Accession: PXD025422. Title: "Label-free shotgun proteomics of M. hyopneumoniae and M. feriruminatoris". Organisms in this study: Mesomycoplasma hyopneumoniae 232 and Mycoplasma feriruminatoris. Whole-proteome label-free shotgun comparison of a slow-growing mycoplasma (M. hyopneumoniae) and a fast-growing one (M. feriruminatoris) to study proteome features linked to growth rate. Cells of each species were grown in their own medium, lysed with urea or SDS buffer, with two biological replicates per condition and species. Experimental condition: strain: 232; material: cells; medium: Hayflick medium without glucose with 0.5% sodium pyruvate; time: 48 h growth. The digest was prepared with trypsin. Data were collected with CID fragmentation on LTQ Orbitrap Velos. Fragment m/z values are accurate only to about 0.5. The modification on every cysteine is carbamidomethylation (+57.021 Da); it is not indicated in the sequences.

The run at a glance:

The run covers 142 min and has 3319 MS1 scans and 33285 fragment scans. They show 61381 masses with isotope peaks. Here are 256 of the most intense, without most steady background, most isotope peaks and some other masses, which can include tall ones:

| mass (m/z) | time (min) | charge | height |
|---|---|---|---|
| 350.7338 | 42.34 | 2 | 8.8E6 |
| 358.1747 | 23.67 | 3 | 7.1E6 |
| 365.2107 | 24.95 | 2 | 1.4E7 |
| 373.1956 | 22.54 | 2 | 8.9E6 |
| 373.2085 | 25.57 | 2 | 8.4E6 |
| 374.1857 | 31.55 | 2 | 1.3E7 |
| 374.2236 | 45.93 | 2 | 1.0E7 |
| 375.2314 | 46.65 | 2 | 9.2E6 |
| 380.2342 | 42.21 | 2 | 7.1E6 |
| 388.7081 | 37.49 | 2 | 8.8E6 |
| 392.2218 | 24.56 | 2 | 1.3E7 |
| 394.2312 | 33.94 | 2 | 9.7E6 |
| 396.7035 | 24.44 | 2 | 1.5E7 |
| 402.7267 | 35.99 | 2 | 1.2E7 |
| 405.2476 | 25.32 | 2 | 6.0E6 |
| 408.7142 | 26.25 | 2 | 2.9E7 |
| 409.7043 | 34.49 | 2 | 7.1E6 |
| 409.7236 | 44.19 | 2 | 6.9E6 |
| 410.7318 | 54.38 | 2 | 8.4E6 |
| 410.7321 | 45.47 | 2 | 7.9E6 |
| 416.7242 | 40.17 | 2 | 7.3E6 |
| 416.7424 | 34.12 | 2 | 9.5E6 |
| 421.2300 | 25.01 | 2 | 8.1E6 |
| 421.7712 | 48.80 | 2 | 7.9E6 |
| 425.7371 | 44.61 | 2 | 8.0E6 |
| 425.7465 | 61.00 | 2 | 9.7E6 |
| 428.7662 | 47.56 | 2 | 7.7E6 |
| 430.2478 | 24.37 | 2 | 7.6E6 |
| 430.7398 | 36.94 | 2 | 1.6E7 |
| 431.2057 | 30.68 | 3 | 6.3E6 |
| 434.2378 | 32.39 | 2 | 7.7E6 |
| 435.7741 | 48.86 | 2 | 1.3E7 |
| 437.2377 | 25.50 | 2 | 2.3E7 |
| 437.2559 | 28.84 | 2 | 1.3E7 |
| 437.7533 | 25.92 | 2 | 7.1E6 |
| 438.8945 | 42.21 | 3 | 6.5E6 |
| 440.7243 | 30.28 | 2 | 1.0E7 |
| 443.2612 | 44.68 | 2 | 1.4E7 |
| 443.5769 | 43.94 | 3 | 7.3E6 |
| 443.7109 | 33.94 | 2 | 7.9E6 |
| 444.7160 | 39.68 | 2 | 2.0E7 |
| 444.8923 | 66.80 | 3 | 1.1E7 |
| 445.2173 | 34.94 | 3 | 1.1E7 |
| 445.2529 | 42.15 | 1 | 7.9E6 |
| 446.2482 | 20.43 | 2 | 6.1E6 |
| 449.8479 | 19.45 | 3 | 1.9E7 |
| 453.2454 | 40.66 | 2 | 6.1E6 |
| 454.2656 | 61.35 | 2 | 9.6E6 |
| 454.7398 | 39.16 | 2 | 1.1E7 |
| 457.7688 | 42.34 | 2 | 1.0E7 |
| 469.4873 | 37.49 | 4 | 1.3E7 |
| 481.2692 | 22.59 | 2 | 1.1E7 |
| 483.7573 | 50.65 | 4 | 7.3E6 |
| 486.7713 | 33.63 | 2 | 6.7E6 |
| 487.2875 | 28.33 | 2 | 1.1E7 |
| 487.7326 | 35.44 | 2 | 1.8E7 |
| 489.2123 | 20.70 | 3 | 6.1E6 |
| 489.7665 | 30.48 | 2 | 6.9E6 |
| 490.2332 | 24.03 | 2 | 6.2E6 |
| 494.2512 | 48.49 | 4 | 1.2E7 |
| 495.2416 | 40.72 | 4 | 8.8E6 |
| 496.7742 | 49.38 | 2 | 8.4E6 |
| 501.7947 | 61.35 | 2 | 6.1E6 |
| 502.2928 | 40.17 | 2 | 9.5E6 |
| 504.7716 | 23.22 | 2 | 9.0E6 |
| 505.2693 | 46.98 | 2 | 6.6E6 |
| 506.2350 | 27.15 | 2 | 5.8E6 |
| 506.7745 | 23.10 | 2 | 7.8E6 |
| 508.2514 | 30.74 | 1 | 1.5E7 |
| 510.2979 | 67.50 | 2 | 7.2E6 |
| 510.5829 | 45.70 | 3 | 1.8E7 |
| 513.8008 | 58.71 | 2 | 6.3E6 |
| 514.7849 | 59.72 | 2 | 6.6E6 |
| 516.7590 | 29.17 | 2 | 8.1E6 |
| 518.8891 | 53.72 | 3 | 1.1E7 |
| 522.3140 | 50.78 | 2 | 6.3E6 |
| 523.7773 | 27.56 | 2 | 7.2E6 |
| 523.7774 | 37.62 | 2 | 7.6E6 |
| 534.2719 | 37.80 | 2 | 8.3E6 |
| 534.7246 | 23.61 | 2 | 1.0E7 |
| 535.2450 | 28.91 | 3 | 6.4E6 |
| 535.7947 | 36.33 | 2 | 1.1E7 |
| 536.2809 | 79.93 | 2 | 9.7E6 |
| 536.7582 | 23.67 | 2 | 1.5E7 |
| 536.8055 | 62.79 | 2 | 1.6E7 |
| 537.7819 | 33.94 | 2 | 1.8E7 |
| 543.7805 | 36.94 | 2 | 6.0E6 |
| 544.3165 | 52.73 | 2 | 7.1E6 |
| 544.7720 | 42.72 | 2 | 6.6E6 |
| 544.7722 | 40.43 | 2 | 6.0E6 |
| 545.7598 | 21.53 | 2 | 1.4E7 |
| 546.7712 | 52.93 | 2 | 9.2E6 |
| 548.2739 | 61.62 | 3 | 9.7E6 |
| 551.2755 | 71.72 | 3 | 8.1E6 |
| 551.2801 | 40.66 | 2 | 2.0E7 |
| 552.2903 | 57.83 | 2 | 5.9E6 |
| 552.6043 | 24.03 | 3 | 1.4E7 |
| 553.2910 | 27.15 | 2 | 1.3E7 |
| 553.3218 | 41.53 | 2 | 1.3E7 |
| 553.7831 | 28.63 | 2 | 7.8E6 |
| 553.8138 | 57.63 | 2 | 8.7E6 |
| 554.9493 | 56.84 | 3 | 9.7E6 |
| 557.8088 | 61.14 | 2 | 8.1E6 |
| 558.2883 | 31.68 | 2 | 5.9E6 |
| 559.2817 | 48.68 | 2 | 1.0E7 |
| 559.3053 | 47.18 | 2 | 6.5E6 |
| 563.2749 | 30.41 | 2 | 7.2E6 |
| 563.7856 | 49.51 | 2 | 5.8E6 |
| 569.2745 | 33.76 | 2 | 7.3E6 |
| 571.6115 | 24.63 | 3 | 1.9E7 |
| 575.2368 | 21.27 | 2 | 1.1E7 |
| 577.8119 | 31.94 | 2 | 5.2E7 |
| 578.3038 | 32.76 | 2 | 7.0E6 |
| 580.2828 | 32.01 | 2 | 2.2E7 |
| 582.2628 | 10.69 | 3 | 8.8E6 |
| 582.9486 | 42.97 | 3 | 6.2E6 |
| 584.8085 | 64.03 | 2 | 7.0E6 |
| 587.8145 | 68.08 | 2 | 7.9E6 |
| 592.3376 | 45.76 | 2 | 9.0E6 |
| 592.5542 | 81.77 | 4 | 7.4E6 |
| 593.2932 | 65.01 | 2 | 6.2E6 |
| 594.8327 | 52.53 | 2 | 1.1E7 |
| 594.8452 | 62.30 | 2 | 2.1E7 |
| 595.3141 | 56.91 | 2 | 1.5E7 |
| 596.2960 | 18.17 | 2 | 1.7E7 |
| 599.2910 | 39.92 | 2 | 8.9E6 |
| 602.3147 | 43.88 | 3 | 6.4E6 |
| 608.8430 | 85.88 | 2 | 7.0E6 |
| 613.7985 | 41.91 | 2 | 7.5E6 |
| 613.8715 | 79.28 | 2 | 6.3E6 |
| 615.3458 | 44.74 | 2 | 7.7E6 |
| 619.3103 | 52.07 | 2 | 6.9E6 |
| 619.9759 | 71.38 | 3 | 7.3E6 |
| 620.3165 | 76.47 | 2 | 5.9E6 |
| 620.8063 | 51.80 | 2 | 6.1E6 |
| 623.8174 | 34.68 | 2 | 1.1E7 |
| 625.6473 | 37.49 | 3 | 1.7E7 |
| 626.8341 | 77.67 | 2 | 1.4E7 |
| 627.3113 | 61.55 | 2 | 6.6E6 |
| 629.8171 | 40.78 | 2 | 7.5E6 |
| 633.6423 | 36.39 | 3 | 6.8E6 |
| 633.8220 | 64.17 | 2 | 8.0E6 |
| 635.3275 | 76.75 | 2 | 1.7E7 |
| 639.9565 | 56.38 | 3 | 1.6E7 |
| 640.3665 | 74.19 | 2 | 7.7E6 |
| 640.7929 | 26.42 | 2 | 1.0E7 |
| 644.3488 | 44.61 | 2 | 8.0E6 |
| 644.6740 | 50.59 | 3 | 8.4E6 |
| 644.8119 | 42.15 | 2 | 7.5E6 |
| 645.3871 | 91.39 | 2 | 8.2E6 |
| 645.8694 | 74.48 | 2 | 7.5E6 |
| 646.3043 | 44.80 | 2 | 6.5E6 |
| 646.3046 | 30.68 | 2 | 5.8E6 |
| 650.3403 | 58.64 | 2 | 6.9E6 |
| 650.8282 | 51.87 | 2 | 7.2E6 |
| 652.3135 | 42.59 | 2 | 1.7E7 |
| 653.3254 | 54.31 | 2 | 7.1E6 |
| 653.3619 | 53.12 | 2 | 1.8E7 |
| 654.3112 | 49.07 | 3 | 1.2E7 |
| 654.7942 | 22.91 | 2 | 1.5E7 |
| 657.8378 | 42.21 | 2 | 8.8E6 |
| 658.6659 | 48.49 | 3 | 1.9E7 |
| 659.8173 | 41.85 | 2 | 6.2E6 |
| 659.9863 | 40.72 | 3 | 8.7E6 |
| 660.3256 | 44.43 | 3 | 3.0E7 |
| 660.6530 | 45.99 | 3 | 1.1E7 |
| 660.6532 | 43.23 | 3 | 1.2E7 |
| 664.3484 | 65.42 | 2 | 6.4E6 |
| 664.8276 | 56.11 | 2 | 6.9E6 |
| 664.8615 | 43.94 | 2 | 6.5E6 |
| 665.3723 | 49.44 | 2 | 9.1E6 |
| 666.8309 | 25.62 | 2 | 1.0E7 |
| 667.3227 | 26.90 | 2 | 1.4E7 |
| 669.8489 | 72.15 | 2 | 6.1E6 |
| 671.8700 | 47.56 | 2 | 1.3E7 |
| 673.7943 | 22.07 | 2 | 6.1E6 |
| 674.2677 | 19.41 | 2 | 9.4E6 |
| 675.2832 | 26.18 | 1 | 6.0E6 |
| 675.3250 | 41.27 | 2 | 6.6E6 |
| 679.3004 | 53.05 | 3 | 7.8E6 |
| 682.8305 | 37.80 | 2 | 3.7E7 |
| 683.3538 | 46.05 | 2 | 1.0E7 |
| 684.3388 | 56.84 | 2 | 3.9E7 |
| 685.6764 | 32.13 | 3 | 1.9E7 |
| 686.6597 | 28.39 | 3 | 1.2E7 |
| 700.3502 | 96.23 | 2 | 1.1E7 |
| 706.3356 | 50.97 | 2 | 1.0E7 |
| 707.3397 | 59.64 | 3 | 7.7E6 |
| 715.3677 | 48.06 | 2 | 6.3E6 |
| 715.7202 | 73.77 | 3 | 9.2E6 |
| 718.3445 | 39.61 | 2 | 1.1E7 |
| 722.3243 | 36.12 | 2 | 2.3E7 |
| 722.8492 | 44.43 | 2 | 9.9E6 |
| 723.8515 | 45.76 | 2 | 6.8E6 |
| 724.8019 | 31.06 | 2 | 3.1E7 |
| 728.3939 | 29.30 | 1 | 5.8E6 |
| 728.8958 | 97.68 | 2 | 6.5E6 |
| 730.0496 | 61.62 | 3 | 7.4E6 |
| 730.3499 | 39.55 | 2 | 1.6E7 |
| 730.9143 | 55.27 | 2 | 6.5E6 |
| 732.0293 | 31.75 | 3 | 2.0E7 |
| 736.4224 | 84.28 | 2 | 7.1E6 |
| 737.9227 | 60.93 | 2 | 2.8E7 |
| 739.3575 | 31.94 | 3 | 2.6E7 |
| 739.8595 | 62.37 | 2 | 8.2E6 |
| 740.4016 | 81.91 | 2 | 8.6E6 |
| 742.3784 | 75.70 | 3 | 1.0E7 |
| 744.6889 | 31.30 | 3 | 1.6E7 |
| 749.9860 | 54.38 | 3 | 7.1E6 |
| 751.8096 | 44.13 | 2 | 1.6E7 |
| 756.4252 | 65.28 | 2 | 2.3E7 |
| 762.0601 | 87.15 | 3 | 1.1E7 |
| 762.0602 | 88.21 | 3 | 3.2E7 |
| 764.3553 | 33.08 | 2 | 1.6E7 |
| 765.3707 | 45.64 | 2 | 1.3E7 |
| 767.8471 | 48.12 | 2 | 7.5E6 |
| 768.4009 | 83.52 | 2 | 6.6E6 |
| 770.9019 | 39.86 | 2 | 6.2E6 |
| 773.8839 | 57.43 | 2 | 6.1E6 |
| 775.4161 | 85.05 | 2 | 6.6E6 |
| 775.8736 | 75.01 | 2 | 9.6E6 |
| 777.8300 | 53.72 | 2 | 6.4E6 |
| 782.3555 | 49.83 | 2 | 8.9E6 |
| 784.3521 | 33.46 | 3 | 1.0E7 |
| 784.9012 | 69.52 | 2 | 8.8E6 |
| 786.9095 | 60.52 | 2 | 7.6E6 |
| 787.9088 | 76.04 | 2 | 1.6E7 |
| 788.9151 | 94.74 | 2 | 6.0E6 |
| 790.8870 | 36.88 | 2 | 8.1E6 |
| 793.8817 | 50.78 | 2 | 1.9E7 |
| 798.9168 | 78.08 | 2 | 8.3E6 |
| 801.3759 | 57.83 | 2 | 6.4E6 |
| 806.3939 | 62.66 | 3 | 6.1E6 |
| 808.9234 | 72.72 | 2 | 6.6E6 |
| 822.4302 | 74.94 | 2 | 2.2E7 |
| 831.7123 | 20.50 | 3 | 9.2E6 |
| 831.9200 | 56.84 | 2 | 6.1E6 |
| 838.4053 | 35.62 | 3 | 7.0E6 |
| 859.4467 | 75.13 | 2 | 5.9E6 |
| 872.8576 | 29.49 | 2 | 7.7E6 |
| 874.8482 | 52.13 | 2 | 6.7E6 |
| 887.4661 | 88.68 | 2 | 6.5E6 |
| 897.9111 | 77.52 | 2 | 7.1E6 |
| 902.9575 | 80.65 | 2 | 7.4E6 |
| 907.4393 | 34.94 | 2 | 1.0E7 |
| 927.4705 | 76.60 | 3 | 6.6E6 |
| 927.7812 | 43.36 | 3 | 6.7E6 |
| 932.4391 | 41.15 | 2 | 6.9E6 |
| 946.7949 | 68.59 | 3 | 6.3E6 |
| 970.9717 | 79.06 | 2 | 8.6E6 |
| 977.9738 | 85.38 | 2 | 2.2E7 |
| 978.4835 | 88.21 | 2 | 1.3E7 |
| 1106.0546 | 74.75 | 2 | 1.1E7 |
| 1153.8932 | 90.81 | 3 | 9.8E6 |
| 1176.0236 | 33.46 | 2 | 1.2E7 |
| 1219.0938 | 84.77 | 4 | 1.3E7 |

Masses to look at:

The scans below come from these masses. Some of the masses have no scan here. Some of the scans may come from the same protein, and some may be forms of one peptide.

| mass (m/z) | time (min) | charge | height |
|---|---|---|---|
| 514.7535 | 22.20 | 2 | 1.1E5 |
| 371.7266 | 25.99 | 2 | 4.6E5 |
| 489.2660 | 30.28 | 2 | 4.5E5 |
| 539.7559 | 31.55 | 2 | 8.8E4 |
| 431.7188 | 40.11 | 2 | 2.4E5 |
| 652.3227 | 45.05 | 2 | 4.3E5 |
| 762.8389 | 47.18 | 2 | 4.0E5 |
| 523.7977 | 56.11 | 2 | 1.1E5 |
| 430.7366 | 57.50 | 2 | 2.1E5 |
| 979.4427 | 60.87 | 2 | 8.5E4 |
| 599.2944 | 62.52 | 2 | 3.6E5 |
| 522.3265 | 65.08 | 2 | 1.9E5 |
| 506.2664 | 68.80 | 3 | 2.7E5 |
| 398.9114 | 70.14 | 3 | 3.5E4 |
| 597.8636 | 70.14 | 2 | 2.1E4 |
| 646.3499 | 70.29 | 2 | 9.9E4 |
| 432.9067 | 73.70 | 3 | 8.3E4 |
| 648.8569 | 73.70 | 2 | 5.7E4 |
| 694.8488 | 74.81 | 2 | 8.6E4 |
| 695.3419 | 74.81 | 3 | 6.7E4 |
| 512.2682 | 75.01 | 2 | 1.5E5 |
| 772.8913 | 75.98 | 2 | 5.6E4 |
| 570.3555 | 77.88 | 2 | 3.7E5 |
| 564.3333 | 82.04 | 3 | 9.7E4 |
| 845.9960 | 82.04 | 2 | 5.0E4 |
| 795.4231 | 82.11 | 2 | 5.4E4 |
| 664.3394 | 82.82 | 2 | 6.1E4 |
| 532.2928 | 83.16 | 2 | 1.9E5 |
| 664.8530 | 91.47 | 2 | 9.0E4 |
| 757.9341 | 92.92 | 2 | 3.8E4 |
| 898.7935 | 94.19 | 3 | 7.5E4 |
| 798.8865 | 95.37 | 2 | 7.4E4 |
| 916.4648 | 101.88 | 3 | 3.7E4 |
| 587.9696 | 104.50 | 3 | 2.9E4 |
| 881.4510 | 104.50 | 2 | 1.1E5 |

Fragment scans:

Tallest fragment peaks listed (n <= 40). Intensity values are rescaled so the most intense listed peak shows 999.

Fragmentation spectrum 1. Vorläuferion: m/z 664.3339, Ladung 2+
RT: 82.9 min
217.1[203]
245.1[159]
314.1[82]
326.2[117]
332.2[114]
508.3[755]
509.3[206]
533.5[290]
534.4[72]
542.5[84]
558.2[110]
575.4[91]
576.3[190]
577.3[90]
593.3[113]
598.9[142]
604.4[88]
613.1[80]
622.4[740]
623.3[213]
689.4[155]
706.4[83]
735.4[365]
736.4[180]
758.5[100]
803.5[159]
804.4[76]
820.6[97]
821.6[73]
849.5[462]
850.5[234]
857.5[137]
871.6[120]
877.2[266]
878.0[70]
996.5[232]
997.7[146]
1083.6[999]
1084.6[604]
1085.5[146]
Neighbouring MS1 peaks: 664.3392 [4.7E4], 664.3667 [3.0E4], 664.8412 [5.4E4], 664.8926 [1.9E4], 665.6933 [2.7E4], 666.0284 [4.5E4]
Candidates, best first:
- MLSFNLNPYTK, 90%
Identified fragments:
ion	m/z
y4	508.3
y5	622.4
y6	735.4
y7	849.5
y8	996.5
y9	1083.6
y9²⁺	542.5
y10²⁺	598.9
b2	245.1
b3	332.2
b5	593.3
b6	706.4
y9-H2O²⁺	533.5
b3-H2O	314.1
b5-NH3	576.3
b6-NH3	689.4
a2	217.1
y4 M+1	509.3
b5-NH3 M+1	577.3
y5 M+1	623.3
y6 M+1	736.4
y7 M+1	850.5
y8 M+1	997.7
y9 M+1	1084.6

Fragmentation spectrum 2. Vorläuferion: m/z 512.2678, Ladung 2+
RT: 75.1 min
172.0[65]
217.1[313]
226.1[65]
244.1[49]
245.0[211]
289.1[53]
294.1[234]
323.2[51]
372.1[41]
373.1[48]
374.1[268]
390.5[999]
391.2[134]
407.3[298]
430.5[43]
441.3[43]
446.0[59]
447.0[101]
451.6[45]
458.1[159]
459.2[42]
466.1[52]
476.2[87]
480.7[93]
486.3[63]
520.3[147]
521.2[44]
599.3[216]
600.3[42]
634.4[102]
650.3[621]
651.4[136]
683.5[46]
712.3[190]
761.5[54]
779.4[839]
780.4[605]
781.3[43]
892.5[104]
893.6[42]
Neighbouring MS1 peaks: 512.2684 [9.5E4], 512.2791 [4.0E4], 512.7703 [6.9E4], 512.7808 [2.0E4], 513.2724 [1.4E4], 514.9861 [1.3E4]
Candidates, best first:
- MLEFLTNR, 99%
Identified fragments:
ion	m/z
y2	289.1
y5	650.3
y6	779.4
y6²⁺	390.5
y7	892.5
y7²⁺	447.0
b2	245.0
b3	374.1
b4	521.2
b5	634.4
y4-NH3	486.3
y6-H2O	761.5
a2	217.1
y5 M+1	651.4
y7 M+1	893.6

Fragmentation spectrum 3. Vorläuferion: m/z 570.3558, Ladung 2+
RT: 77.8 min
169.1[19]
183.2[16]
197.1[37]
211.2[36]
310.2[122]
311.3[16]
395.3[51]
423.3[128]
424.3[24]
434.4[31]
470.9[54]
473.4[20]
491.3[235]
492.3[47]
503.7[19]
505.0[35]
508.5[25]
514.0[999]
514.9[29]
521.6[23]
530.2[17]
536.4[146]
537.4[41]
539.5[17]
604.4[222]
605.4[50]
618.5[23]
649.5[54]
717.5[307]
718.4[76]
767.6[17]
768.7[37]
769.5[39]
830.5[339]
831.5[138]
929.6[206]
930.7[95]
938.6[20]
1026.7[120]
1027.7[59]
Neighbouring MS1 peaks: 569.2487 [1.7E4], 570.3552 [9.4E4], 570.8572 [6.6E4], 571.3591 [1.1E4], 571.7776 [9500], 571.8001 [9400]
Candidates, best first:
- IPVLLLGTGEK, 99%
Identified fragments:
ion	m/z
y4	434.4
y5	491.3
y6	604.4
y7	717.5
y8	830.5
y9	929.6
y10	1026.7
y10²⁺	514.0
b2	211.2
b3	310.2
b4	423.3
b5	536.4
b6	649.5
a2	183.2
a4	395.3
a5	508.5
b4 M+1	424.3
y5 M+1	492.3
b5 M+1	537.4
y6 M+1	605.4
y7 M+1	718.4
y8 M+1	831.5
y9 M+1	930.7
y10 M+1	1027.7

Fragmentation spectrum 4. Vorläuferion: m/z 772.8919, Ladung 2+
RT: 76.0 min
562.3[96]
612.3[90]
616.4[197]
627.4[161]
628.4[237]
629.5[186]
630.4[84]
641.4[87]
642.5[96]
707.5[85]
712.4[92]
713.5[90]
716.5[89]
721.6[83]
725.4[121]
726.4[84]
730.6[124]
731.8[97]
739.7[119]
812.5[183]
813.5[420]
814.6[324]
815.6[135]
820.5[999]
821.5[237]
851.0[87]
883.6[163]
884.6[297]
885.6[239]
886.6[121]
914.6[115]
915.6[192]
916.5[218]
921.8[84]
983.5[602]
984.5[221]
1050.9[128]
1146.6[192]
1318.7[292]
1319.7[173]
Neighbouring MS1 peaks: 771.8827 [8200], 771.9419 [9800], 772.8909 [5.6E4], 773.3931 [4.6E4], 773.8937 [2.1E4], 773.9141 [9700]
Candidates, best first:
- LLGDYYGFNQNIK, 99%
Identified fragments:
ion	m/z
y5	616.4
y7	820.5
y8	983.5
y9	1146.6
y11	1318.7
y12²⁺	716.5
b5	562.3
b6	725.4
y7 M+1	821.5
y8 M+1	984.5
y11 M+1	1319.7

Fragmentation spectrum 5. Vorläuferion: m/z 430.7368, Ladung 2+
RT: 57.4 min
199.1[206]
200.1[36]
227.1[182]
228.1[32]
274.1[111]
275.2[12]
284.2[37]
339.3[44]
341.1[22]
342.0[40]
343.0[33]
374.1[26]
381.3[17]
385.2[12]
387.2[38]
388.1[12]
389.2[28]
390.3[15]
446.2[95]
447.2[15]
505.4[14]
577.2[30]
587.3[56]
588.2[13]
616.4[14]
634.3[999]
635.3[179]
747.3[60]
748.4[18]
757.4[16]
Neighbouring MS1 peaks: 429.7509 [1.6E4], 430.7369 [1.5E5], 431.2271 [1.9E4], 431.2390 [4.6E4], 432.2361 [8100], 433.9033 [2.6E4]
Candidates, best first:
- ILGMGDVR, 99%
Identified fragments:
ion	m/z
y2	274.1
y3	389.2
y4	446.2
y5	577.2
y6	634.3
y7	747.3
y7²⁺	374.1
b2	227.1
b3	284.2
b6	587.3
a2	199.1
a4	387.2
y4 M+1	447.2
b6 M+1	588.2
y6 M+1	635.3
y7 M+1	748.4

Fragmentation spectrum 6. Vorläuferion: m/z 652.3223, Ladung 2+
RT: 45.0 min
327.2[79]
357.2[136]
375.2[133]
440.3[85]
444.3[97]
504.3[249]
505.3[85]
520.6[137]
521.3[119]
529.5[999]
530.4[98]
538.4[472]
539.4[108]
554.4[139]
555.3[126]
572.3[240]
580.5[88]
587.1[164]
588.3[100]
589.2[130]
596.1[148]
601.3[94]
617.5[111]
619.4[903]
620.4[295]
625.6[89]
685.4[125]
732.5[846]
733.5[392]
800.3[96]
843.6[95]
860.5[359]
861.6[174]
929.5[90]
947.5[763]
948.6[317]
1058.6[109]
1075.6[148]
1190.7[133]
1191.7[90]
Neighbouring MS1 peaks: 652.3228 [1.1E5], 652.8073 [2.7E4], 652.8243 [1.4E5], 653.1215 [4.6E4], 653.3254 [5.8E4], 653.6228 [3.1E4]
Candidates, best first:
- IDQSQIDEVEK, 99%
Identified fragments:
ion	m/z
y3	375.2
y4	504.3
y5	619.4
y6	732.5
y7	860.5
y8	947.5
y9	1075.6
y9²⁺	538.4
y10	1190.7
y10²⁺	596.1
b3	357.2
b4	444.3
b5	572.3
b6	685.4
b7	800.3
b8	929.5
y5-H2O	601.3
y9-NH3	1058.6
y9-H2O²⁺	529.5
b5-H2O	554.4
y4 M+1	505.3
y5 M+1	620.4
y6 M+1	733.5
y7 M+1	861.6
y8 M+1	948.6
y10 M+1	1191.7

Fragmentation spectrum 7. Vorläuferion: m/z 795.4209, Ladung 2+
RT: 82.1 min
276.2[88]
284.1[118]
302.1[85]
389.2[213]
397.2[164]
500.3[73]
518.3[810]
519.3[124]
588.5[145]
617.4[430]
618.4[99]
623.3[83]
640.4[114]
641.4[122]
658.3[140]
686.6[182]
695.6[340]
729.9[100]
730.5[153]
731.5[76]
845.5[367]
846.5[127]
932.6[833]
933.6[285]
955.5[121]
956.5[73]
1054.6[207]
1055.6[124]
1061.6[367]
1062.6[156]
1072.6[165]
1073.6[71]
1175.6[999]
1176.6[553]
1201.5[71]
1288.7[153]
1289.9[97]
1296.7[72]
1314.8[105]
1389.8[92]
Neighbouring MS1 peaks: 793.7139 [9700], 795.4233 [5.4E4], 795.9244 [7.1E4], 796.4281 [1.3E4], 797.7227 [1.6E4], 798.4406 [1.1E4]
Candidates, best first:
- SLTINESDLVEITR, 50%
- SITINESDLVEITR, 50%
The sequence fits with Ile and with Leu.
Identified fragments for the first candidate:
ion	m/z
y2	276.2
y3	389.2
y4	518.3
y5	617.4
y6	730.5
y7	845.5
y8	932.6
y9	1061.6
y10	1175.6
y10²⁺	588.5
y11	1288.7
y12	1389.8
y12²⁺	695.6
b3	302.1
b6	658.3
b10	1072.6
b11	1201.5
b12	1314.8
y4-H2O	500.3
y12-H2O²⁺	686.6
b3-H2O	284.1
b4-H2O	397.2
b6-H2O	640.4
b6-NH3	641.4
b9-H2O	955.5
b10-H2O	1054.6
b12-H2O	1296.7
y4 M+1	519.3
y5 M+1	618.4
y6 M+1	731.5
y7 M+1	846.5
y8 M+1	933.6
b10-H2O M+1	1055.6
y9 M+1	1062.6
b10 M+1	1073.6
y10 M+1	1176.6
y11 M+1	1289.9

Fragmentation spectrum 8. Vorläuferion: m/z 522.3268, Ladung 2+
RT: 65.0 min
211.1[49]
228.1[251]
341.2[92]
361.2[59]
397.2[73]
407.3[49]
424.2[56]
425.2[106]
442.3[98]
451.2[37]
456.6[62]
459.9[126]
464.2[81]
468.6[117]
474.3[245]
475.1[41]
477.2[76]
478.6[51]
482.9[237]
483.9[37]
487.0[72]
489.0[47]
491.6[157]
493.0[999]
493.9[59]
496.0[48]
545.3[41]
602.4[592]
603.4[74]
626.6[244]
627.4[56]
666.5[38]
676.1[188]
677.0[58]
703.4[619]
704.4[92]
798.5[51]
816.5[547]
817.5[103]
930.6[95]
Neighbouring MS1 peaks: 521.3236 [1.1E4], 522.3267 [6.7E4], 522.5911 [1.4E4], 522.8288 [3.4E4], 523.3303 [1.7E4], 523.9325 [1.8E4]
Candidates, best first:
- INLTGAIITK, 99%
Identified fragments:
ion	m/z
y3	361.2
y4	474.3
y5	545.3
y6	602.4
y7	703.4
y8	816.5
y9	930.6
b2	228.1
b3	341.2
b4	442.3
y8-H2O	798.5
b2-NH3	211.1
b4-H2O	424.2
b4-NH3	425.2
b7-NH3	666.5
y4 M+1	475.1
y6 M+1	603.4
y7 M+1	704.4
y8 M+1	817.5

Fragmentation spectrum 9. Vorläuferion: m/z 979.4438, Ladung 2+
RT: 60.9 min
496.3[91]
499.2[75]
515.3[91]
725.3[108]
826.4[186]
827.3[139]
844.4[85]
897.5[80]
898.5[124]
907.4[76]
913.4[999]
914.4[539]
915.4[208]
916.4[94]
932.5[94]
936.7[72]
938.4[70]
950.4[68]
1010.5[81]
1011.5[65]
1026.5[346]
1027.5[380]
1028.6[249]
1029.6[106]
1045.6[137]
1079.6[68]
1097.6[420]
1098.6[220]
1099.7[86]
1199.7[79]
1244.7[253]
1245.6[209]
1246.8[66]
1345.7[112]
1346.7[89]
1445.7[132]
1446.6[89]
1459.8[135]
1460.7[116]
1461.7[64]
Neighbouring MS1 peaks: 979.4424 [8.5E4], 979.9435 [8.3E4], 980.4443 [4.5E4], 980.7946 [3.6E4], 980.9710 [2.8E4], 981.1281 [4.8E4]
Candidates, best first:
- SPENANTFAISTNDYEGK, 99%
Identified fragments:
ion	m/z
y4	496.3
y6	725.3
y7	826.4
y8	913.4
y9	1026.5
y10	1097.6
y11	1244.7
y12	1345.7
y13	1459.8
b5	499.2
b9	932.5
b10	1045.6
y10-H2O	1079.6
b8-NH3	844.4
b10-H2O	1027.5
b14-NH3	1445.7
y8 M+1	914.4
y10 M+1	1098.6
y11 M+1	1245.6
y12 M+1	1346.7
b14-NH3 M+1	1446.6
y13 M+1	1460.7

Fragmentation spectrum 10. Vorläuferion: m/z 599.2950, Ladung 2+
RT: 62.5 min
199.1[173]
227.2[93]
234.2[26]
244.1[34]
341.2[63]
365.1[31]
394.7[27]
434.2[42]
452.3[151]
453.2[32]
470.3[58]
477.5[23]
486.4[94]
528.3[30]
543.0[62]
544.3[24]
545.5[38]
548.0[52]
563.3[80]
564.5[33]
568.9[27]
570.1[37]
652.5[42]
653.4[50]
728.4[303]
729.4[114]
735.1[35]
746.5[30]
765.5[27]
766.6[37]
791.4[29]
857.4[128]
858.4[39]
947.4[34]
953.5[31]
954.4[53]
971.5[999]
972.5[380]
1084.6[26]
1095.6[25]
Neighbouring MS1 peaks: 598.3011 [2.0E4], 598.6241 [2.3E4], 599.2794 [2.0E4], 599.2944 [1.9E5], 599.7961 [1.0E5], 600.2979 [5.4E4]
Candidates, best first:
- LINEFESMSK, 99%
Identified fragments:
ion	m/z
y2	234.2
y3	365.1
y6	728.4
y7	857.4
y8	971.5
y8²⁺	486.4
y9	1084.6
y9²⁺	543.0
b2	227.2
b3	341.2
b4	470.3
b6	746.5
y4-H2O	434.2
y5-H2O	563.3
y8-H2O	953.5
y8-NH3	954.4
b8-NH3	947.4
a2	199.1
y4 or b4-H2O	452.3
y5-H2O M+1	564.5
y6 M+1	729.4
y7 M+1	858.4
y8 M+1	972.5

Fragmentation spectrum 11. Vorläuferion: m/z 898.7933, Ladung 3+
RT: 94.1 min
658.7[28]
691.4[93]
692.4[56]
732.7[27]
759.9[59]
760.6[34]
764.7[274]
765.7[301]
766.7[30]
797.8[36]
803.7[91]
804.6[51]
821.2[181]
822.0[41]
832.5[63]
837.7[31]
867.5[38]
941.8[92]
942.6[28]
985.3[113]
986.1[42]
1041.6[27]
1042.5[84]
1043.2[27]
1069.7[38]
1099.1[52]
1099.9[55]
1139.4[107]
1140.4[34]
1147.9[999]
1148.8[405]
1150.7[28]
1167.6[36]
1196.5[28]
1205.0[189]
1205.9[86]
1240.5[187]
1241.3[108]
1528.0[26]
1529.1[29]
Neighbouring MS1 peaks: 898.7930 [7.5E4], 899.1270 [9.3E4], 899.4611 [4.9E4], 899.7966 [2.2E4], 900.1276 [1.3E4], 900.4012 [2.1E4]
Candidates, best first:
- SQANPNNSLQLPDVFHQLPQFATK, 99%
Identified fragments:
ion	m/z
y6	691.4
y9	1069.7
y11²⁺	658.7
y13	1528.0
y13²⁺	764.7
y14²⁺	821.2
y16²⁺	941.8
y17²⁺	985.3
y19²⁺	1099.1
y20²⁺	1147.9
y20³⁺	765.7
y21²⁺	1205.0
y21³⁺	803.7
y22²⁺	1240.5
b11	1167.6
b11-NH3	1150.7
y13 M+1	1529.1

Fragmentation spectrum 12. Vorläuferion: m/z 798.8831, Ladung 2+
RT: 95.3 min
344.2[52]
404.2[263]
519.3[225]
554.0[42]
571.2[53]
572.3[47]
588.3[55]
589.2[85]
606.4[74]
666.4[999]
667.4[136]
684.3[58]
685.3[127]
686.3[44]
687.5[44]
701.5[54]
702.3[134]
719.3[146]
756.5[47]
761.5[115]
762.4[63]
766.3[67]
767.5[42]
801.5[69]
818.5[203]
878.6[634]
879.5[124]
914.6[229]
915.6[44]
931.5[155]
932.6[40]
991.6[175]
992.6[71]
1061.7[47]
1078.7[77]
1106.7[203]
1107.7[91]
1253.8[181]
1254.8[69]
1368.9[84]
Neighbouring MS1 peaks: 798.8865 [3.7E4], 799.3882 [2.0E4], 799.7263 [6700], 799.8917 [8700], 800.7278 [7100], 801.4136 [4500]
Candidates, best first:
- NNDFDLVIFDTAGR, 99%
Identified fragments:
ion	m/z
y4	404.2
y5	519.3
y6	666.4
y8	878.6
y9	991.6
y10	1106.7
y10²⁺	554.0
y11	1253.8
y12	1368.9
y12²⁺	685.3
b3	344.2
b5	606.4
b6	719.3
b7	818.5
b8	931.5
b9	1078.7
y7-H2O	761.5
b5-H2O	588.3
b5-NH3	589.2
b6-H2O	701.5
b6-NH3	702.3
b7-NH3	801.5
b8-NH3	914.6
b9-NH3	1061.7
y6 M+1	667.4
y8 M+1	879.5
b8-NH3 M+1	915.6
b8 M+1	932.6
y9 M+1	992.6
y10 M+1	1107.7
y11 M+1	1254.8

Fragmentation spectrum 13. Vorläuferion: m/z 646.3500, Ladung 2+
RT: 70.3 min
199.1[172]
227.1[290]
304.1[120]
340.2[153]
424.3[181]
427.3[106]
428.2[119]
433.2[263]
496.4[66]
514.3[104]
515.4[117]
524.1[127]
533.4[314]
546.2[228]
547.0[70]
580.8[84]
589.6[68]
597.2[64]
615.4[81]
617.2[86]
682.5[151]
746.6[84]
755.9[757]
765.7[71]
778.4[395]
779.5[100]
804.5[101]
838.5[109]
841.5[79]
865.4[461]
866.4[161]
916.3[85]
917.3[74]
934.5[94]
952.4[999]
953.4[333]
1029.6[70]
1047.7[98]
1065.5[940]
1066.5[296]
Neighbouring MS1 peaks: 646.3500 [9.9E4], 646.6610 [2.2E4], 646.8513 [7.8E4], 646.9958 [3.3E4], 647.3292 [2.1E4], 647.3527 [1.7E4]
Candidates, best first:
- ILISSMTIEER, 99%
Identified fragments:
ion	m/z
y2	304.1
y3	433.2
y4	546.2
y6	778.4
y7	865.4
y8	952.4
y9	1065.5
y9²⁺	533.4
y10²⁺	589.6
b2	227.1
b3	340.2
b4	427.3
b5	514.3
y7-H2O²⁺	424.3
y8-H2O	934.5
y10-H2O²⁺	580.8
b5-H2O	496.4
b8-H2O	841.5
a2	199.1
y6 M+1	779.5
y7 M+1	866.4
y8 M+1	953.4
y9 M+1	1066.5

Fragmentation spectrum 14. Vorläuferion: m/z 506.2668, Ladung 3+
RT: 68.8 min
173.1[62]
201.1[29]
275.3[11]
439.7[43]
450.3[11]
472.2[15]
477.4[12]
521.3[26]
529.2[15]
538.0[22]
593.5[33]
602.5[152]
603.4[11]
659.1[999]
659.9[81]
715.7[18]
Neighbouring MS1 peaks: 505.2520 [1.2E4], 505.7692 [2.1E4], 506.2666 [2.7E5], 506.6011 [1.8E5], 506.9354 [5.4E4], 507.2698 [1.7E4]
Candidates, best first:
- SLLEQAEENIDKK, 90%
Identified fragments:
ion	m/z
y2	275.3
y9²⁺	538.0
y10²⁺	602.5
y11²⁺	659.1
y11³⁺	439.7
b2	201.1
y10-H2O²⁺	593.5
a2	173.1

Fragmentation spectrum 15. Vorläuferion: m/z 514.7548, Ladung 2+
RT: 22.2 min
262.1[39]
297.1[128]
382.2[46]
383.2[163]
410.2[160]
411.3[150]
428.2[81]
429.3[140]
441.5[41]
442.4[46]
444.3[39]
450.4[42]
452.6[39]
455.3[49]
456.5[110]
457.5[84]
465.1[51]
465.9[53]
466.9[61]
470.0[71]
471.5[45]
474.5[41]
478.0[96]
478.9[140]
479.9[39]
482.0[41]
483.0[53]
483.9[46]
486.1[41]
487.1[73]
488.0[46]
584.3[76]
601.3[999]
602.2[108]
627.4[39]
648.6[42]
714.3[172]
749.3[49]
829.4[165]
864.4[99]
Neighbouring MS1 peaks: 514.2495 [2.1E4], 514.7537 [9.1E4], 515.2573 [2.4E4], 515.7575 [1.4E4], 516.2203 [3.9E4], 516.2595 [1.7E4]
Candidates, best first:
- QADLPNQDK, 99%
Identified fragments:
ion	m/z
y2	262.1
y5	601.3
y6	714.3
y7	829.4
b4	428.2
y4-H2O	486.1
y5-NH3	584.3
b3-H2O	297.1
b4-H2O	410.2
b7-H2O	749.3
b8-H2O	864.4
y5 M+1	602.2

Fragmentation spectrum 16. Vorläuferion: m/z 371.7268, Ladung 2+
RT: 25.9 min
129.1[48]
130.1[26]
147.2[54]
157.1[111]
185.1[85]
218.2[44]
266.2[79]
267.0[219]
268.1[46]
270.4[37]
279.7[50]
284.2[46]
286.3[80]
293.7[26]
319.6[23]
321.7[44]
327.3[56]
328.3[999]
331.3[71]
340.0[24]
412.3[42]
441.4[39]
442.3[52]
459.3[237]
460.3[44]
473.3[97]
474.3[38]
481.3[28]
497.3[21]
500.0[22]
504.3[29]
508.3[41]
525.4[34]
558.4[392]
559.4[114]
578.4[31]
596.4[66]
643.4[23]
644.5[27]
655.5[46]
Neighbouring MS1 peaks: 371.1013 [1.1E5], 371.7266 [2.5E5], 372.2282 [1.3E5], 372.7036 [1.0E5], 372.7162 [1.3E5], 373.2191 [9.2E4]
Candidates, best first:
- SPVQIAK, 99%
Identified fragments:
ion	m/z
y1	147.2
y2	218.2
y3	331.3
y4	459.3
y5	558.4
y5²⁺	279.7
y6	655.5
y6²⁺	328.3
b2	185.1
b3	284.2
b4	412.3
b5	525.4
b6	596.4
y4-H2O	441.4
y4-NH3	442.3
b3-H2O	266.2
b5-NH3	508.3
b6-H2O	578.4
a2	157.1
a5	497.3
y4 M+1	460.3
y5 M+1	559.4

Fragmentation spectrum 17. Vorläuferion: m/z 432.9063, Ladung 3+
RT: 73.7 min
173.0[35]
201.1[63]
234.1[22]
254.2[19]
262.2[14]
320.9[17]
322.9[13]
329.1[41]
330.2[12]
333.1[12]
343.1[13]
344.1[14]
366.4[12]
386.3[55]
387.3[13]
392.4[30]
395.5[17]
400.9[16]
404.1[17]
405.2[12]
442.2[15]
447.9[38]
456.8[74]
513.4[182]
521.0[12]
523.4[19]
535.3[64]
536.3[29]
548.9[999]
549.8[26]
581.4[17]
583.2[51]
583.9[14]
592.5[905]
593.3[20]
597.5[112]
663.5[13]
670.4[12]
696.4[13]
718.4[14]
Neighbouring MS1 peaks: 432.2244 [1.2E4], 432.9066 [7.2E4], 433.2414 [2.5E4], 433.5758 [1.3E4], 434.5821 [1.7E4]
Candidates, best first:
- ISALELFHPNR, 99%
Identified fragments:
ion	m/z
y3	386.3
y6²⁺	392.4
y8²⁺	513.4
y9²⁺	548.9
y10²⁺	592.5
b2	201.1
y3 M+1	387.3

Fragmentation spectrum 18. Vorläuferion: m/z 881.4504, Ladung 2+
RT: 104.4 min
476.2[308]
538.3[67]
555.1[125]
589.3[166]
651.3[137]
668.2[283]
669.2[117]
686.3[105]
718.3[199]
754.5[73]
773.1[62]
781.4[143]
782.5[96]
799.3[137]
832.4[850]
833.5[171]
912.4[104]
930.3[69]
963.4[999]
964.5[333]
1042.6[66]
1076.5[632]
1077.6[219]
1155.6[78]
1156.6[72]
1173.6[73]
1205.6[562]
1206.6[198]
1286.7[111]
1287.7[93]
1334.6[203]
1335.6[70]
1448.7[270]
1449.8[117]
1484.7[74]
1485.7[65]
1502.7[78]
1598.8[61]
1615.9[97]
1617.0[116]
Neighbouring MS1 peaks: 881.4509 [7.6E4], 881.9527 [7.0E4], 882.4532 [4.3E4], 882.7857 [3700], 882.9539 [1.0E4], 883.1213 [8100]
Candidates, best first:
- LSINEELMNELSEIK, 99%
Identified fragments:
ion	m/z
y4	476.2
y5	589.3
y6	718.3
y7	832.4
y8	963.4
y9	1076.5
y10	1205.6
y11	1334.6
y12	1448.7
b6	686.3
b7	799.3
b8	930.3
b10	1173.6
b11	1286.7
b13	1502.7
b14	1615.9
b6-H2O	668.2
b8-H2O	912.4
b10-H2O	1155.6
b13-H2O	1484.7
b14-NH3	1598.8
b7-H2O or y13²⁺	781.4
y7 M+1	833.5
y8 M+1	964.5
y9 M+1	1077.6
y10 M+1	1206.6
b11 M+1	1287.7
y11 M+1	1335.6
y12 M+1	1449.8
b14 M+1	1617.0

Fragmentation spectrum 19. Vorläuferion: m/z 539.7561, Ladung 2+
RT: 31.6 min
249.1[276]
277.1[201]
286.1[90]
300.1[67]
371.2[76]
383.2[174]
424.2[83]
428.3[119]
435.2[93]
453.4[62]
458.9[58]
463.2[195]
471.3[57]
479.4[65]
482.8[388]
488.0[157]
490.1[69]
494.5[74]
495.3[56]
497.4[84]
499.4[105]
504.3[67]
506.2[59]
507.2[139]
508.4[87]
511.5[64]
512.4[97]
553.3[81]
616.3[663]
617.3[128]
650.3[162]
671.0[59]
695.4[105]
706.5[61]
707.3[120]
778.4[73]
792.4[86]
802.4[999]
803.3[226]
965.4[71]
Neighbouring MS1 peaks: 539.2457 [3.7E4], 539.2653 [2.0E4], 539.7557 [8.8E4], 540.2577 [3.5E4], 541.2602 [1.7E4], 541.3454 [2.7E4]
Candidates, best first:
- LYGEPEENK, 60%
Identified fragments:
ion	m/z
y5	616.3
y7	802.4
y8	965.4
b2	277.1
b4	463.2
a2	249.1
y5 M+1	617.3
y7 M+1	803.3

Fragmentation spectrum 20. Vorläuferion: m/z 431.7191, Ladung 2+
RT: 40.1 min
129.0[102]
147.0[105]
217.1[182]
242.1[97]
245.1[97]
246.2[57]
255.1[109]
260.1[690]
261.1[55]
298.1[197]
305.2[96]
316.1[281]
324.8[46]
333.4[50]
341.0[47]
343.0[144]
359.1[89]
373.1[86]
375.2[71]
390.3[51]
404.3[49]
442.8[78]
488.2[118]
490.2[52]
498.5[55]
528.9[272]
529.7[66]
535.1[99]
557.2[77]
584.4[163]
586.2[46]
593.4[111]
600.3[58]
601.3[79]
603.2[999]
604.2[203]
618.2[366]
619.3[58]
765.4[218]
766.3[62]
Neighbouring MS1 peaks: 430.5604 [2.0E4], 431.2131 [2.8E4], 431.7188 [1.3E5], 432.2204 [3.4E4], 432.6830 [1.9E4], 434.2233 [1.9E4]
Candidates, best first:
- PFQDDIK, 99%
Identified fragments:
ion	m/z
y1	147.0
y2	260.1
y3	375.2
y4	490.2
y5	618.2
y6	765.4
b2	245.1
b3	373.1
b4	488.2
b5	603.2
y1-H2O	129.0
y2-H2O	242.1
y5-H2O	600.3
y5-NH3	601.3
b5-NH3	586.2
a2	217.1
b5 M+1	604.2
y5 M+1	619.3
y6 M+1	766.3

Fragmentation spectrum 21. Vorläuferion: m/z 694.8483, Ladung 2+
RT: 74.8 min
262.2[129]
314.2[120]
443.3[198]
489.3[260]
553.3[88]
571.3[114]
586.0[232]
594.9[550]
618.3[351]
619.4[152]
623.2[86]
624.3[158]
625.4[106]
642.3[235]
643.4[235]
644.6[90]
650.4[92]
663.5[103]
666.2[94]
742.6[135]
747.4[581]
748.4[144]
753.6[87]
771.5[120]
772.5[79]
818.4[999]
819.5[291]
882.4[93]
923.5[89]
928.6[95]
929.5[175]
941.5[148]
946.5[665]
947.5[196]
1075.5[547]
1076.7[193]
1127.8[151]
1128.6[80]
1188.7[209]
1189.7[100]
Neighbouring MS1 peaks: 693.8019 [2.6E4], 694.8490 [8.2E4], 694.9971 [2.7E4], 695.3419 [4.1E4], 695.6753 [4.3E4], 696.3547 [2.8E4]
Candidates, best first:
- SLLEQAEENIDK, 99%
Identified fragments:
ion	m/z
y2	262.2
y4	489.3
y5	618.3
y6	747.4
y7	818.4
y8	946.5
y9	1075.5
y10	1188.7
y10²⁺	594.9
b3	314.2
b4	443.3
b5	571.3
b6	642.3
b7	771.5
y8-NH3	929.5
b5-H2O	553.3
b6-H2O	624.3
y5 M+1	619.4
y6 M+1	748.4
y7 M+1	819.5
y8 M+1	947.5
y9 M+1	1076.7
y10 M+1	1189.7

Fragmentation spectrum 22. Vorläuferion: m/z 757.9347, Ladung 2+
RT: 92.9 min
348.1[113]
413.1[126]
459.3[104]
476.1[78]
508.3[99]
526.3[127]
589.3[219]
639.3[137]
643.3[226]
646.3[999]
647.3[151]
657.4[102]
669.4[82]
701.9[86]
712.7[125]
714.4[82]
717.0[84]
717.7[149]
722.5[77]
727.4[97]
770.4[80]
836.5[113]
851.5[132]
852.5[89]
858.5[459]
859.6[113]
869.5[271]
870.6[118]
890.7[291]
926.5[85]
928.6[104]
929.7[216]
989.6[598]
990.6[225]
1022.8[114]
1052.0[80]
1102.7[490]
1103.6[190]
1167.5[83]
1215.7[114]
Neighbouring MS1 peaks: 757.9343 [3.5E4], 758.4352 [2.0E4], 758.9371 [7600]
Candidates, best first:
- TPTIIMLVGLQGSGK, 99%
Identified fragments:
ion	m/z
y4	348.1
y5	476.1
y6	589.3
y7	646.3
y9	858.5
y10	989.6
y11	1102.7
y12	1215.7
b4	413.1
b5	526.3
b6	657.4
b7	770.4
b8	869.5
b9	926.5
b11	1167.5
y5-NH3	459.3
y8-H2O	727.4
b5-H2O	508.3
b6-H2O	639.3
b8-H2O	851.5
y7 M+1	647.3
b8-H2O M+1	852.5
y9 M+1	859.6
b8 M+1	870.6
y10 M+1	990.6
y11 M+1	1103.6

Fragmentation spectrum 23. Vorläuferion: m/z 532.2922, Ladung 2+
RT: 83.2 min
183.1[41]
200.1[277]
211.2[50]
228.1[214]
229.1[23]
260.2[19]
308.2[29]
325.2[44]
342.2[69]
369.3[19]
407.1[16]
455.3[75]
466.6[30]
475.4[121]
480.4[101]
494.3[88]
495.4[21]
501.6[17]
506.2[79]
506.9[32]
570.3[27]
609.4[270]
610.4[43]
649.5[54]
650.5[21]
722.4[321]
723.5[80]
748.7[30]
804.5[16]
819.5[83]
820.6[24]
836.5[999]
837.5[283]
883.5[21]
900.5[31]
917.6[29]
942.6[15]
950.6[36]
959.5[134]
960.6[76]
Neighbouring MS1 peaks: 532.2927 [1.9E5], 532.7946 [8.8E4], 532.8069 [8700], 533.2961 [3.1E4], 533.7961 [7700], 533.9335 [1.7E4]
Candidates, best first:
- NLNLDSFIK, 99%
Identified fragments:
ion	m/z
y2	260.2
y4	494.3
y5	609.4
y6	722.4
y7	836.5
y8²⁺	475.4
b2	228.1
b3	342.2
b4	455.3
b5	570.3
b7	804.5
b8	917.6
y7-NH3	819.5
b2-NH3	211.2
b3-NH3	325.2
b8-NH3	900.5
a2	200.1
y4 M+1	495.4
y5 M+1	610.4
y6 M+1	723.5
y7-NH3 M+1	820.6
y7 M+1	837.5

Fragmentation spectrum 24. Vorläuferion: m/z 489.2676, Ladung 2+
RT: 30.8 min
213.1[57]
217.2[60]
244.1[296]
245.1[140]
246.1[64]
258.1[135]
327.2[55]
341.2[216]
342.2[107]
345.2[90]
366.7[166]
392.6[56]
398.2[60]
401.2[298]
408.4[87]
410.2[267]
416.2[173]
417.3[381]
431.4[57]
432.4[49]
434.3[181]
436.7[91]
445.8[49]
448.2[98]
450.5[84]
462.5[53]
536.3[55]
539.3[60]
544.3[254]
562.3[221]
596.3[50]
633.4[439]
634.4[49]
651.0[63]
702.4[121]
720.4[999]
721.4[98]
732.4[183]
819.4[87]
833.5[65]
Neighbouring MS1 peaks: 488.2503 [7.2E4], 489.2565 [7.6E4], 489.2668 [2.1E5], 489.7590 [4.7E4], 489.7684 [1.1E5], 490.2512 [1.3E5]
Candidates, best first:
- SGLSANSTIK, 99%
Identified fragments:
ion	m/z
y4	448.2
y5	562.3
y6	633.4
y7	720.4
y8	833.5
y8²⁺	417.3
y9²⁺	445.8
b3	258.1
b4	345.2
b5	416.2
y5-H2O	544.3
y7-H2O	702.4
y8-H2O²⁺	408.4
y9-H2O²⁺	436.7
b4-H2O	327.2
b5-H2O	398.2
y6 M+1	634.4
y7 M+1	721.4

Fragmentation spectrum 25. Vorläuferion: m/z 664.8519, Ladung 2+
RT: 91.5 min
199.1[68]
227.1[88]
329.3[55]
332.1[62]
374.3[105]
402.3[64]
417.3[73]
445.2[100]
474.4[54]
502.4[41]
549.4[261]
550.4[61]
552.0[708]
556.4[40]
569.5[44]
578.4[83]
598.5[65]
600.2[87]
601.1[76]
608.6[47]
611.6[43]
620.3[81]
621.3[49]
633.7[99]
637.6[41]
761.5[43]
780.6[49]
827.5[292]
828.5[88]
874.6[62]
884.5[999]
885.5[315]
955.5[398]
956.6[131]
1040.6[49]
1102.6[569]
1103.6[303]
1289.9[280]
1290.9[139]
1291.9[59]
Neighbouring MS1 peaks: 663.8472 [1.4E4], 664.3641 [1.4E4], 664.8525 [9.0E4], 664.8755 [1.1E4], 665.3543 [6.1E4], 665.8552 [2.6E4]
Candidates, best first:
- LIFAGYDFINR, 99%
Identified fragments:
ion	m/z
y3	402.3
y4	549.4
y6	827.5
y7	884.5
y8	955.5
y9	1102.6
y9²⁺	552.0
y10²⁺	608.6
b2	227.1
b3	374.3
b4	445.2
b5	502.4
b7	780.6
b9	1040.6
a2	199.1
a4	417.3
a5	474.4
y4 M+1	550.4
y6 M+1	828.5
y7 M+1	885.5
y8 M+1	956.6
y9 M+1	1103.6

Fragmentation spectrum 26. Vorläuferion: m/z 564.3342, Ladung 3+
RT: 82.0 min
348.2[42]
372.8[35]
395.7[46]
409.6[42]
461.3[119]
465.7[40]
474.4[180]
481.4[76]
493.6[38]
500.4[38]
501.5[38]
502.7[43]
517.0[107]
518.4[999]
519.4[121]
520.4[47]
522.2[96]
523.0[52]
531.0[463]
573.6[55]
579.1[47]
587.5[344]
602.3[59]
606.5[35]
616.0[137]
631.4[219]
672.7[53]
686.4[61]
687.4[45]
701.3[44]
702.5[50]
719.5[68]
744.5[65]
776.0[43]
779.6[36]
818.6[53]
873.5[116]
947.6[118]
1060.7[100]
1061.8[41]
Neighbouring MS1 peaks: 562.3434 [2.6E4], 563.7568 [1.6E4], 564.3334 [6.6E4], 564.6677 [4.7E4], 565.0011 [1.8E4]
Candidates, best first:
- ILHQNLVEILGINSK, 99%
Identified fragments:
ion	m/z
y3	348.2
y4	461.3
y5	518.4
y6	631.4
y7	744.5
y7²⁺	372.8
y8	873.5
b5	606.5
b6	719.5
b7	818.6
b8	947.6
b9	1060.7
b9²⁺	531.0
b10²⁺	587.5
b11²⁺	616.0
b12²⁺	672.7
y5-H2O	500.4
b6-NH3	702.5
b9-H2O²⁺	522.2
b8²⁺ or b4-H2O	474.4
y5 M+1	519.4
b9 M+1	1061.8

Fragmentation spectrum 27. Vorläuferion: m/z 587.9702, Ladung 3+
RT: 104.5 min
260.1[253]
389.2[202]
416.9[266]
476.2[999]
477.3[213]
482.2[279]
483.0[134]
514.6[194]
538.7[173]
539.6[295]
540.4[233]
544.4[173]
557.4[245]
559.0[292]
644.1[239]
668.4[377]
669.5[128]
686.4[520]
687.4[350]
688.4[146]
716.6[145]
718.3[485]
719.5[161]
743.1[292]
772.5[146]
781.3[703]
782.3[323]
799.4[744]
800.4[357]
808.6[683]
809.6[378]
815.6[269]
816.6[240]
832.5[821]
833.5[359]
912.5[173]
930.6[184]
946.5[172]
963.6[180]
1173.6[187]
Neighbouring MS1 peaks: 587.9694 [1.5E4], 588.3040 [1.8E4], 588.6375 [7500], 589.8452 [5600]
The same neutral mass as scan 18, at another charge and at about the same time. Shared peaks include that scan's b6, b7, b8, b10, y4, y6, y7 and y8.
Candidates, best first:
- LSINEELMNELSEIK, 99%
Identified fragments:
ion	m/z
y2	260.1
y3	389.2
y4	476.2
y6	718.3
y7	832.5
y7²⁺	416.9
y8	963.6
y8²⁺	482.2
y9²⁺	538.7
y13²⁺	781.3
b5	557.4
b6	686.4
b7	799.4
b8	930.6
b10	1173.6
b11²⁺	644.1
b14²⁺	808.6
y8-NH3	946.5
y13-H2O²⁺	772.5
b13-H2O²⁺	743.1
y4 M+1	477.3
y6 M+1	719.5
b7 M+1	800.4
y7 M+1	833.5

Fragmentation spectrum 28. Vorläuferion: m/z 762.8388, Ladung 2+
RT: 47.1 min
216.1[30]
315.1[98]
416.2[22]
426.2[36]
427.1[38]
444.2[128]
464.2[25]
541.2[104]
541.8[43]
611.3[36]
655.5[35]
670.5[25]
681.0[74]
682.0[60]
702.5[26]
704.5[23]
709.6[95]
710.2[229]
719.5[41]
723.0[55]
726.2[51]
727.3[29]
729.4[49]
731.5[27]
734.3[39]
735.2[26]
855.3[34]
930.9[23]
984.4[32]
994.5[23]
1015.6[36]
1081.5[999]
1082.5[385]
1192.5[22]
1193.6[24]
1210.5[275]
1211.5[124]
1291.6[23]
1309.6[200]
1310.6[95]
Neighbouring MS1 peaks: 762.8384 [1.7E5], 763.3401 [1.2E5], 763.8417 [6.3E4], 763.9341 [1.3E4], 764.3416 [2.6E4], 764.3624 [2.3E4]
Candidates, best first:
- SQVEPEEDFTESK, 99%
Identified fragments:
ion	m/z
y4	464.2
y5	611.3
y6	726.2
y7	855.3
y8	984.4
y9	1081.5
y10	1210.5
y11	1309.6
y11²⁺	655.5
y12²⁺	719.5
b2	216.1
b3	315.1
b4	444.2
b5	541.2
y10-H2O	1192.5
y12-H2O²⁺	710.2
b4-H2O	426.2
b4-NH3	427.1
a4	416.2
y6 M+1	727.3
y9 M+1	1082.5
y10 M+1	1211.5
y11 M+1	1310.6

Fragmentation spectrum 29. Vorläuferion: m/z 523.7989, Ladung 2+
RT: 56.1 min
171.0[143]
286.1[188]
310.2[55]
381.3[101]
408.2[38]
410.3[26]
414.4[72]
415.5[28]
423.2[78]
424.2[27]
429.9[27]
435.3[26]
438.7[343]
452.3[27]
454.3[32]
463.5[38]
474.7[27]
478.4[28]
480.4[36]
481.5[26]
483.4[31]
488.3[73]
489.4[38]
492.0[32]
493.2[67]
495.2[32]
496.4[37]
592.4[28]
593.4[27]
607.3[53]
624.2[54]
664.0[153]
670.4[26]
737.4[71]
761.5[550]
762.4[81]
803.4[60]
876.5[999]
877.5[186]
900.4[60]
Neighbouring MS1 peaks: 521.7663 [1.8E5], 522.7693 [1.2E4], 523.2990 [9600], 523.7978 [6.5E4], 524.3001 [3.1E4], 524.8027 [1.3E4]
Candidates, best first:
- AVDPQILYK, 99%
Identified fragments:
ion	m/z
y2	310.2
y3	423.2
y6	761.5
y6²⁺	381.3
y7	876.5
y7²⁺	438.7
y8²⁺	488.3
b2	171.0
b3	286.1
b6	624.2
b7	737.4
b8	900.4
b5-H2O	493.2
b6-NH3	607.3
y3 M+1	424.2
y6 M+1	762.4
y7 M+1	877.5

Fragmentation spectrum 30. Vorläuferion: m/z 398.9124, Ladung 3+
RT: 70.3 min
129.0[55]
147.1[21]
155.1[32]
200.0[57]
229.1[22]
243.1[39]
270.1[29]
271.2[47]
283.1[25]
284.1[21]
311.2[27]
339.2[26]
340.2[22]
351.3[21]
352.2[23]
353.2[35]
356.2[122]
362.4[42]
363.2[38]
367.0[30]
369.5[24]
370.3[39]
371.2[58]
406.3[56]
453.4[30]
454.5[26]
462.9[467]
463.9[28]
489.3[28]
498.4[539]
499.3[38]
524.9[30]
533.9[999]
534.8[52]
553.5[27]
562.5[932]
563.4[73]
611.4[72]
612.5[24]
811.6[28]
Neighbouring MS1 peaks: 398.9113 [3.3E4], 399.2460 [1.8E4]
Candidates, best first:
- AGAALSITHLLK, 99%
Identified fragments:
ion	m/z
y1	147.1
y5	611.4
y7	811.6
y7²⁺	406.3
y8²⁺	462.9
y9²⁺	498.4
y10²⁺	533.9
y11²⁺	562.5
b2	129.0
b3	200.0
b4	271.2
y5 M+1	612.5

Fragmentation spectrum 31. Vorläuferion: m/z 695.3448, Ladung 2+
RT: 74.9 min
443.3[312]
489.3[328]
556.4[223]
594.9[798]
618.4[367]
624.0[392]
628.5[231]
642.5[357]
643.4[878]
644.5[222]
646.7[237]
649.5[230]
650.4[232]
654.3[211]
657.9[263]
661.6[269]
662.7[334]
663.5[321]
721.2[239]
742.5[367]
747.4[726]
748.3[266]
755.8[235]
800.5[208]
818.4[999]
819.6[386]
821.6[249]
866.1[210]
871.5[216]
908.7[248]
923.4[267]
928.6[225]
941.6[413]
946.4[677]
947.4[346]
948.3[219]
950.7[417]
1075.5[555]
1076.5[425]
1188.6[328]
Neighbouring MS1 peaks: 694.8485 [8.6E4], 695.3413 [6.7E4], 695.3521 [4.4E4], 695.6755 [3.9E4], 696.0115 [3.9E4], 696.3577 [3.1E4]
Candidates, best first:
- SLLEQAEENIDK with an M+1 precursor, 90%
Identified fragments:
ion	m/z
y4	489.3
y5	618.4
y6	747.4
y7	818.4
y8	946.4
y9	1075.5
y10	1188.6
y10²⁺	594.9
b4	443.3
b6 or y11-H2O²⁺	642.5
y6 M+1	748.3
y7 M+1	819.6
y8 M+1	947.4
y9 M+1	1076.5

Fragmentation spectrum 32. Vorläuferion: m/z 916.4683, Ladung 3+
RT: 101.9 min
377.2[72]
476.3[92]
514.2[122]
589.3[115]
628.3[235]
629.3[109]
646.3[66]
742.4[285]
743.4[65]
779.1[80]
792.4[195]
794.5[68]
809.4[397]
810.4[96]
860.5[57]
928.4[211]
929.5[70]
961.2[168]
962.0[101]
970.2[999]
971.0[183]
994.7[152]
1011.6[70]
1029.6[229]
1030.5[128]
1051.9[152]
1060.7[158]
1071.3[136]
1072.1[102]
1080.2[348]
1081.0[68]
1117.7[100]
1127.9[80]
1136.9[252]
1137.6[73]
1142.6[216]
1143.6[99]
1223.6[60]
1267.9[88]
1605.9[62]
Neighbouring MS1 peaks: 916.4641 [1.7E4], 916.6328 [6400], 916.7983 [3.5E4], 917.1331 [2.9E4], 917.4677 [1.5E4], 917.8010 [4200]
Candidates, best first:
- NVYVLGYPGIDGGNSVLTWNNPIER, 99%
Identified fragments:
ion	m/z
y4	514.2
y5	628.3
y6	742.4
y7	928.4
y8	1029.6
y9	1142.6
y14²⁺	779.1
y18²⁺	970.2
y20²⁺	1080.2
y21²⁺	1136.9
y23²⁺	1267.9
b3	377.2
b4	476.3
b5	589.3
b6	646.3
b7	809.4
b16	1605.9
b20²⁺	1060.7
b21²⁺	1117.7
y8-H2O	1011.6
y10-H2O	1223.6
b7-NH3	792.4
b16-H2O²⁺	794.5
b19-H2O²⁺	994.7
y19²⁺ or b20-H2O²⁺	1051.9
y6 M+1	743.4
b7 M+1	810.4
y7 M+1	929.5
y8 M+1	1030.5
y9 M+1	1143.6

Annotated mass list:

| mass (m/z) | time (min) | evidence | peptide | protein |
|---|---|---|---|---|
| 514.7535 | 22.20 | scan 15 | QADLPNQDK | mhp650 |
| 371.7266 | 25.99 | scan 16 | SPVQIAK | ffh |
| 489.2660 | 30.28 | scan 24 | SGLSANSTIK | mhp650 |
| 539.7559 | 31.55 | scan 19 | LYGEPEENK (uncertain) | mhp650, if the peptide is right |
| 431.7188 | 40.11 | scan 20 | PFQDDIK | mhp650 |
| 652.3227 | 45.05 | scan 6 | IDQSQIDEVEK | ffh |
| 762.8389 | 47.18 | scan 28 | SQVEPEEDFTESK | mhp650 |
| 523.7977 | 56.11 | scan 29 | AVDPQILYK | mhp650 |
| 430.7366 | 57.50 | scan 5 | ILGMGDVR | ffh |
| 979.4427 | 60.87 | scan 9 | SPENANTFAISTNDYEGK | mhp650 |
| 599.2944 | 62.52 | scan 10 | LINEFESMSK | ffh |
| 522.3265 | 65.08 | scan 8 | INLTGAIITK | ffh |
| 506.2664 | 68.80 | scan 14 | SLLEQAEENIDKK | ffh |
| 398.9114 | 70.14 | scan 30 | AGAALSITHLLK | ffh |
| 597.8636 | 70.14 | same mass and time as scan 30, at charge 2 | AGAALSITHLLK | ffh |
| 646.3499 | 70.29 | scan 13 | ILISSMTIEER | ffh |
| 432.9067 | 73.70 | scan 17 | ISALELFHPNR | ffh |
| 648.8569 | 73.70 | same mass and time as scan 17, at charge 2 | ISALELFHPNR | ffh |
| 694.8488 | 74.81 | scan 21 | SLLEQAEENIDK | ffh |
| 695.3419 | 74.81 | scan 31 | SLLEQAEENIDK with an M+1 precursor | ffh |
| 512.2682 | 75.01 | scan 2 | MLEFLTNR | ffh |
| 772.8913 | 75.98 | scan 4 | LLGDYYGFNQNIK | mhp650 |
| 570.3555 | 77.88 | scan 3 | IPVLLLGTGEK | ffh |
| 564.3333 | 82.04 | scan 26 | ILHQNLVEILGINSK | ffh |
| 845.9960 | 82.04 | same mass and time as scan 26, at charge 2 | ILHQNLVEILGINSK | ffh |
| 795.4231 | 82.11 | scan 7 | SLTINESDLVEITR (I or L uncertain) | ffh |
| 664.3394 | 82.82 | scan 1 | MLSFNLNPYTK | mhp650 |
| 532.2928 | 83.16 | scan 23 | NLNLDSFIK | ffh |
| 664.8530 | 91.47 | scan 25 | LIFAGYDFINR | mhp650 |
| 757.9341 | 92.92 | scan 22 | TPTIIMLVGLQGSGK | ffh |
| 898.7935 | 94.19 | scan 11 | SQANPNNSLQLPDVFHQLPQFATK | mhp650 |
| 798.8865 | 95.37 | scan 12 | NNDFDLVIFDTAGR | ffh |
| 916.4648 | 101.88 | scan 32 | NVYVLGYPGIDGGNSVLTWNNPIER | mhp650 |
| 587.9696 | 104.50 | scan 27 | LSINEELMNELSEIK | ffh |
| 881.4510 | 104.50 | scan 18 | LSINEELMNELSEIK | ffh |

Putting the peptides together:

- Scans 1, 4, 9, 11, 15, 20, 24, 25, 28, 29 and 32: 11 peptides of DUF31 domain-containing protein (mhp650, Q5ZZQ7, Mesomycoplasma hyopneumoniae). These scans cover residues 82-105, 121-129, 263-272, 281-291, 296-302, 314-326, 380-388, 417-441, 452-480 and 485-497 of its 602 residues. Scan 19 may belong here too.
- Scans 2, 3, 5, 6, 7, 8, 10, 12, 13, 14, 16, 17, 18, 21, 22, 23, 26, 27, 30 and 31: 18 peptides of Signal recognition particle protein (ffh, Q601Z1, Mesomycoplasma hyopneumoniae). These scans cover residues 1-8, 19-32, 77-91, 98-112, 165-171, 179-207, 238-247, 254-287, 292-312, 358-368, 375-385, 414-423 and 432-440 of its 440 residues.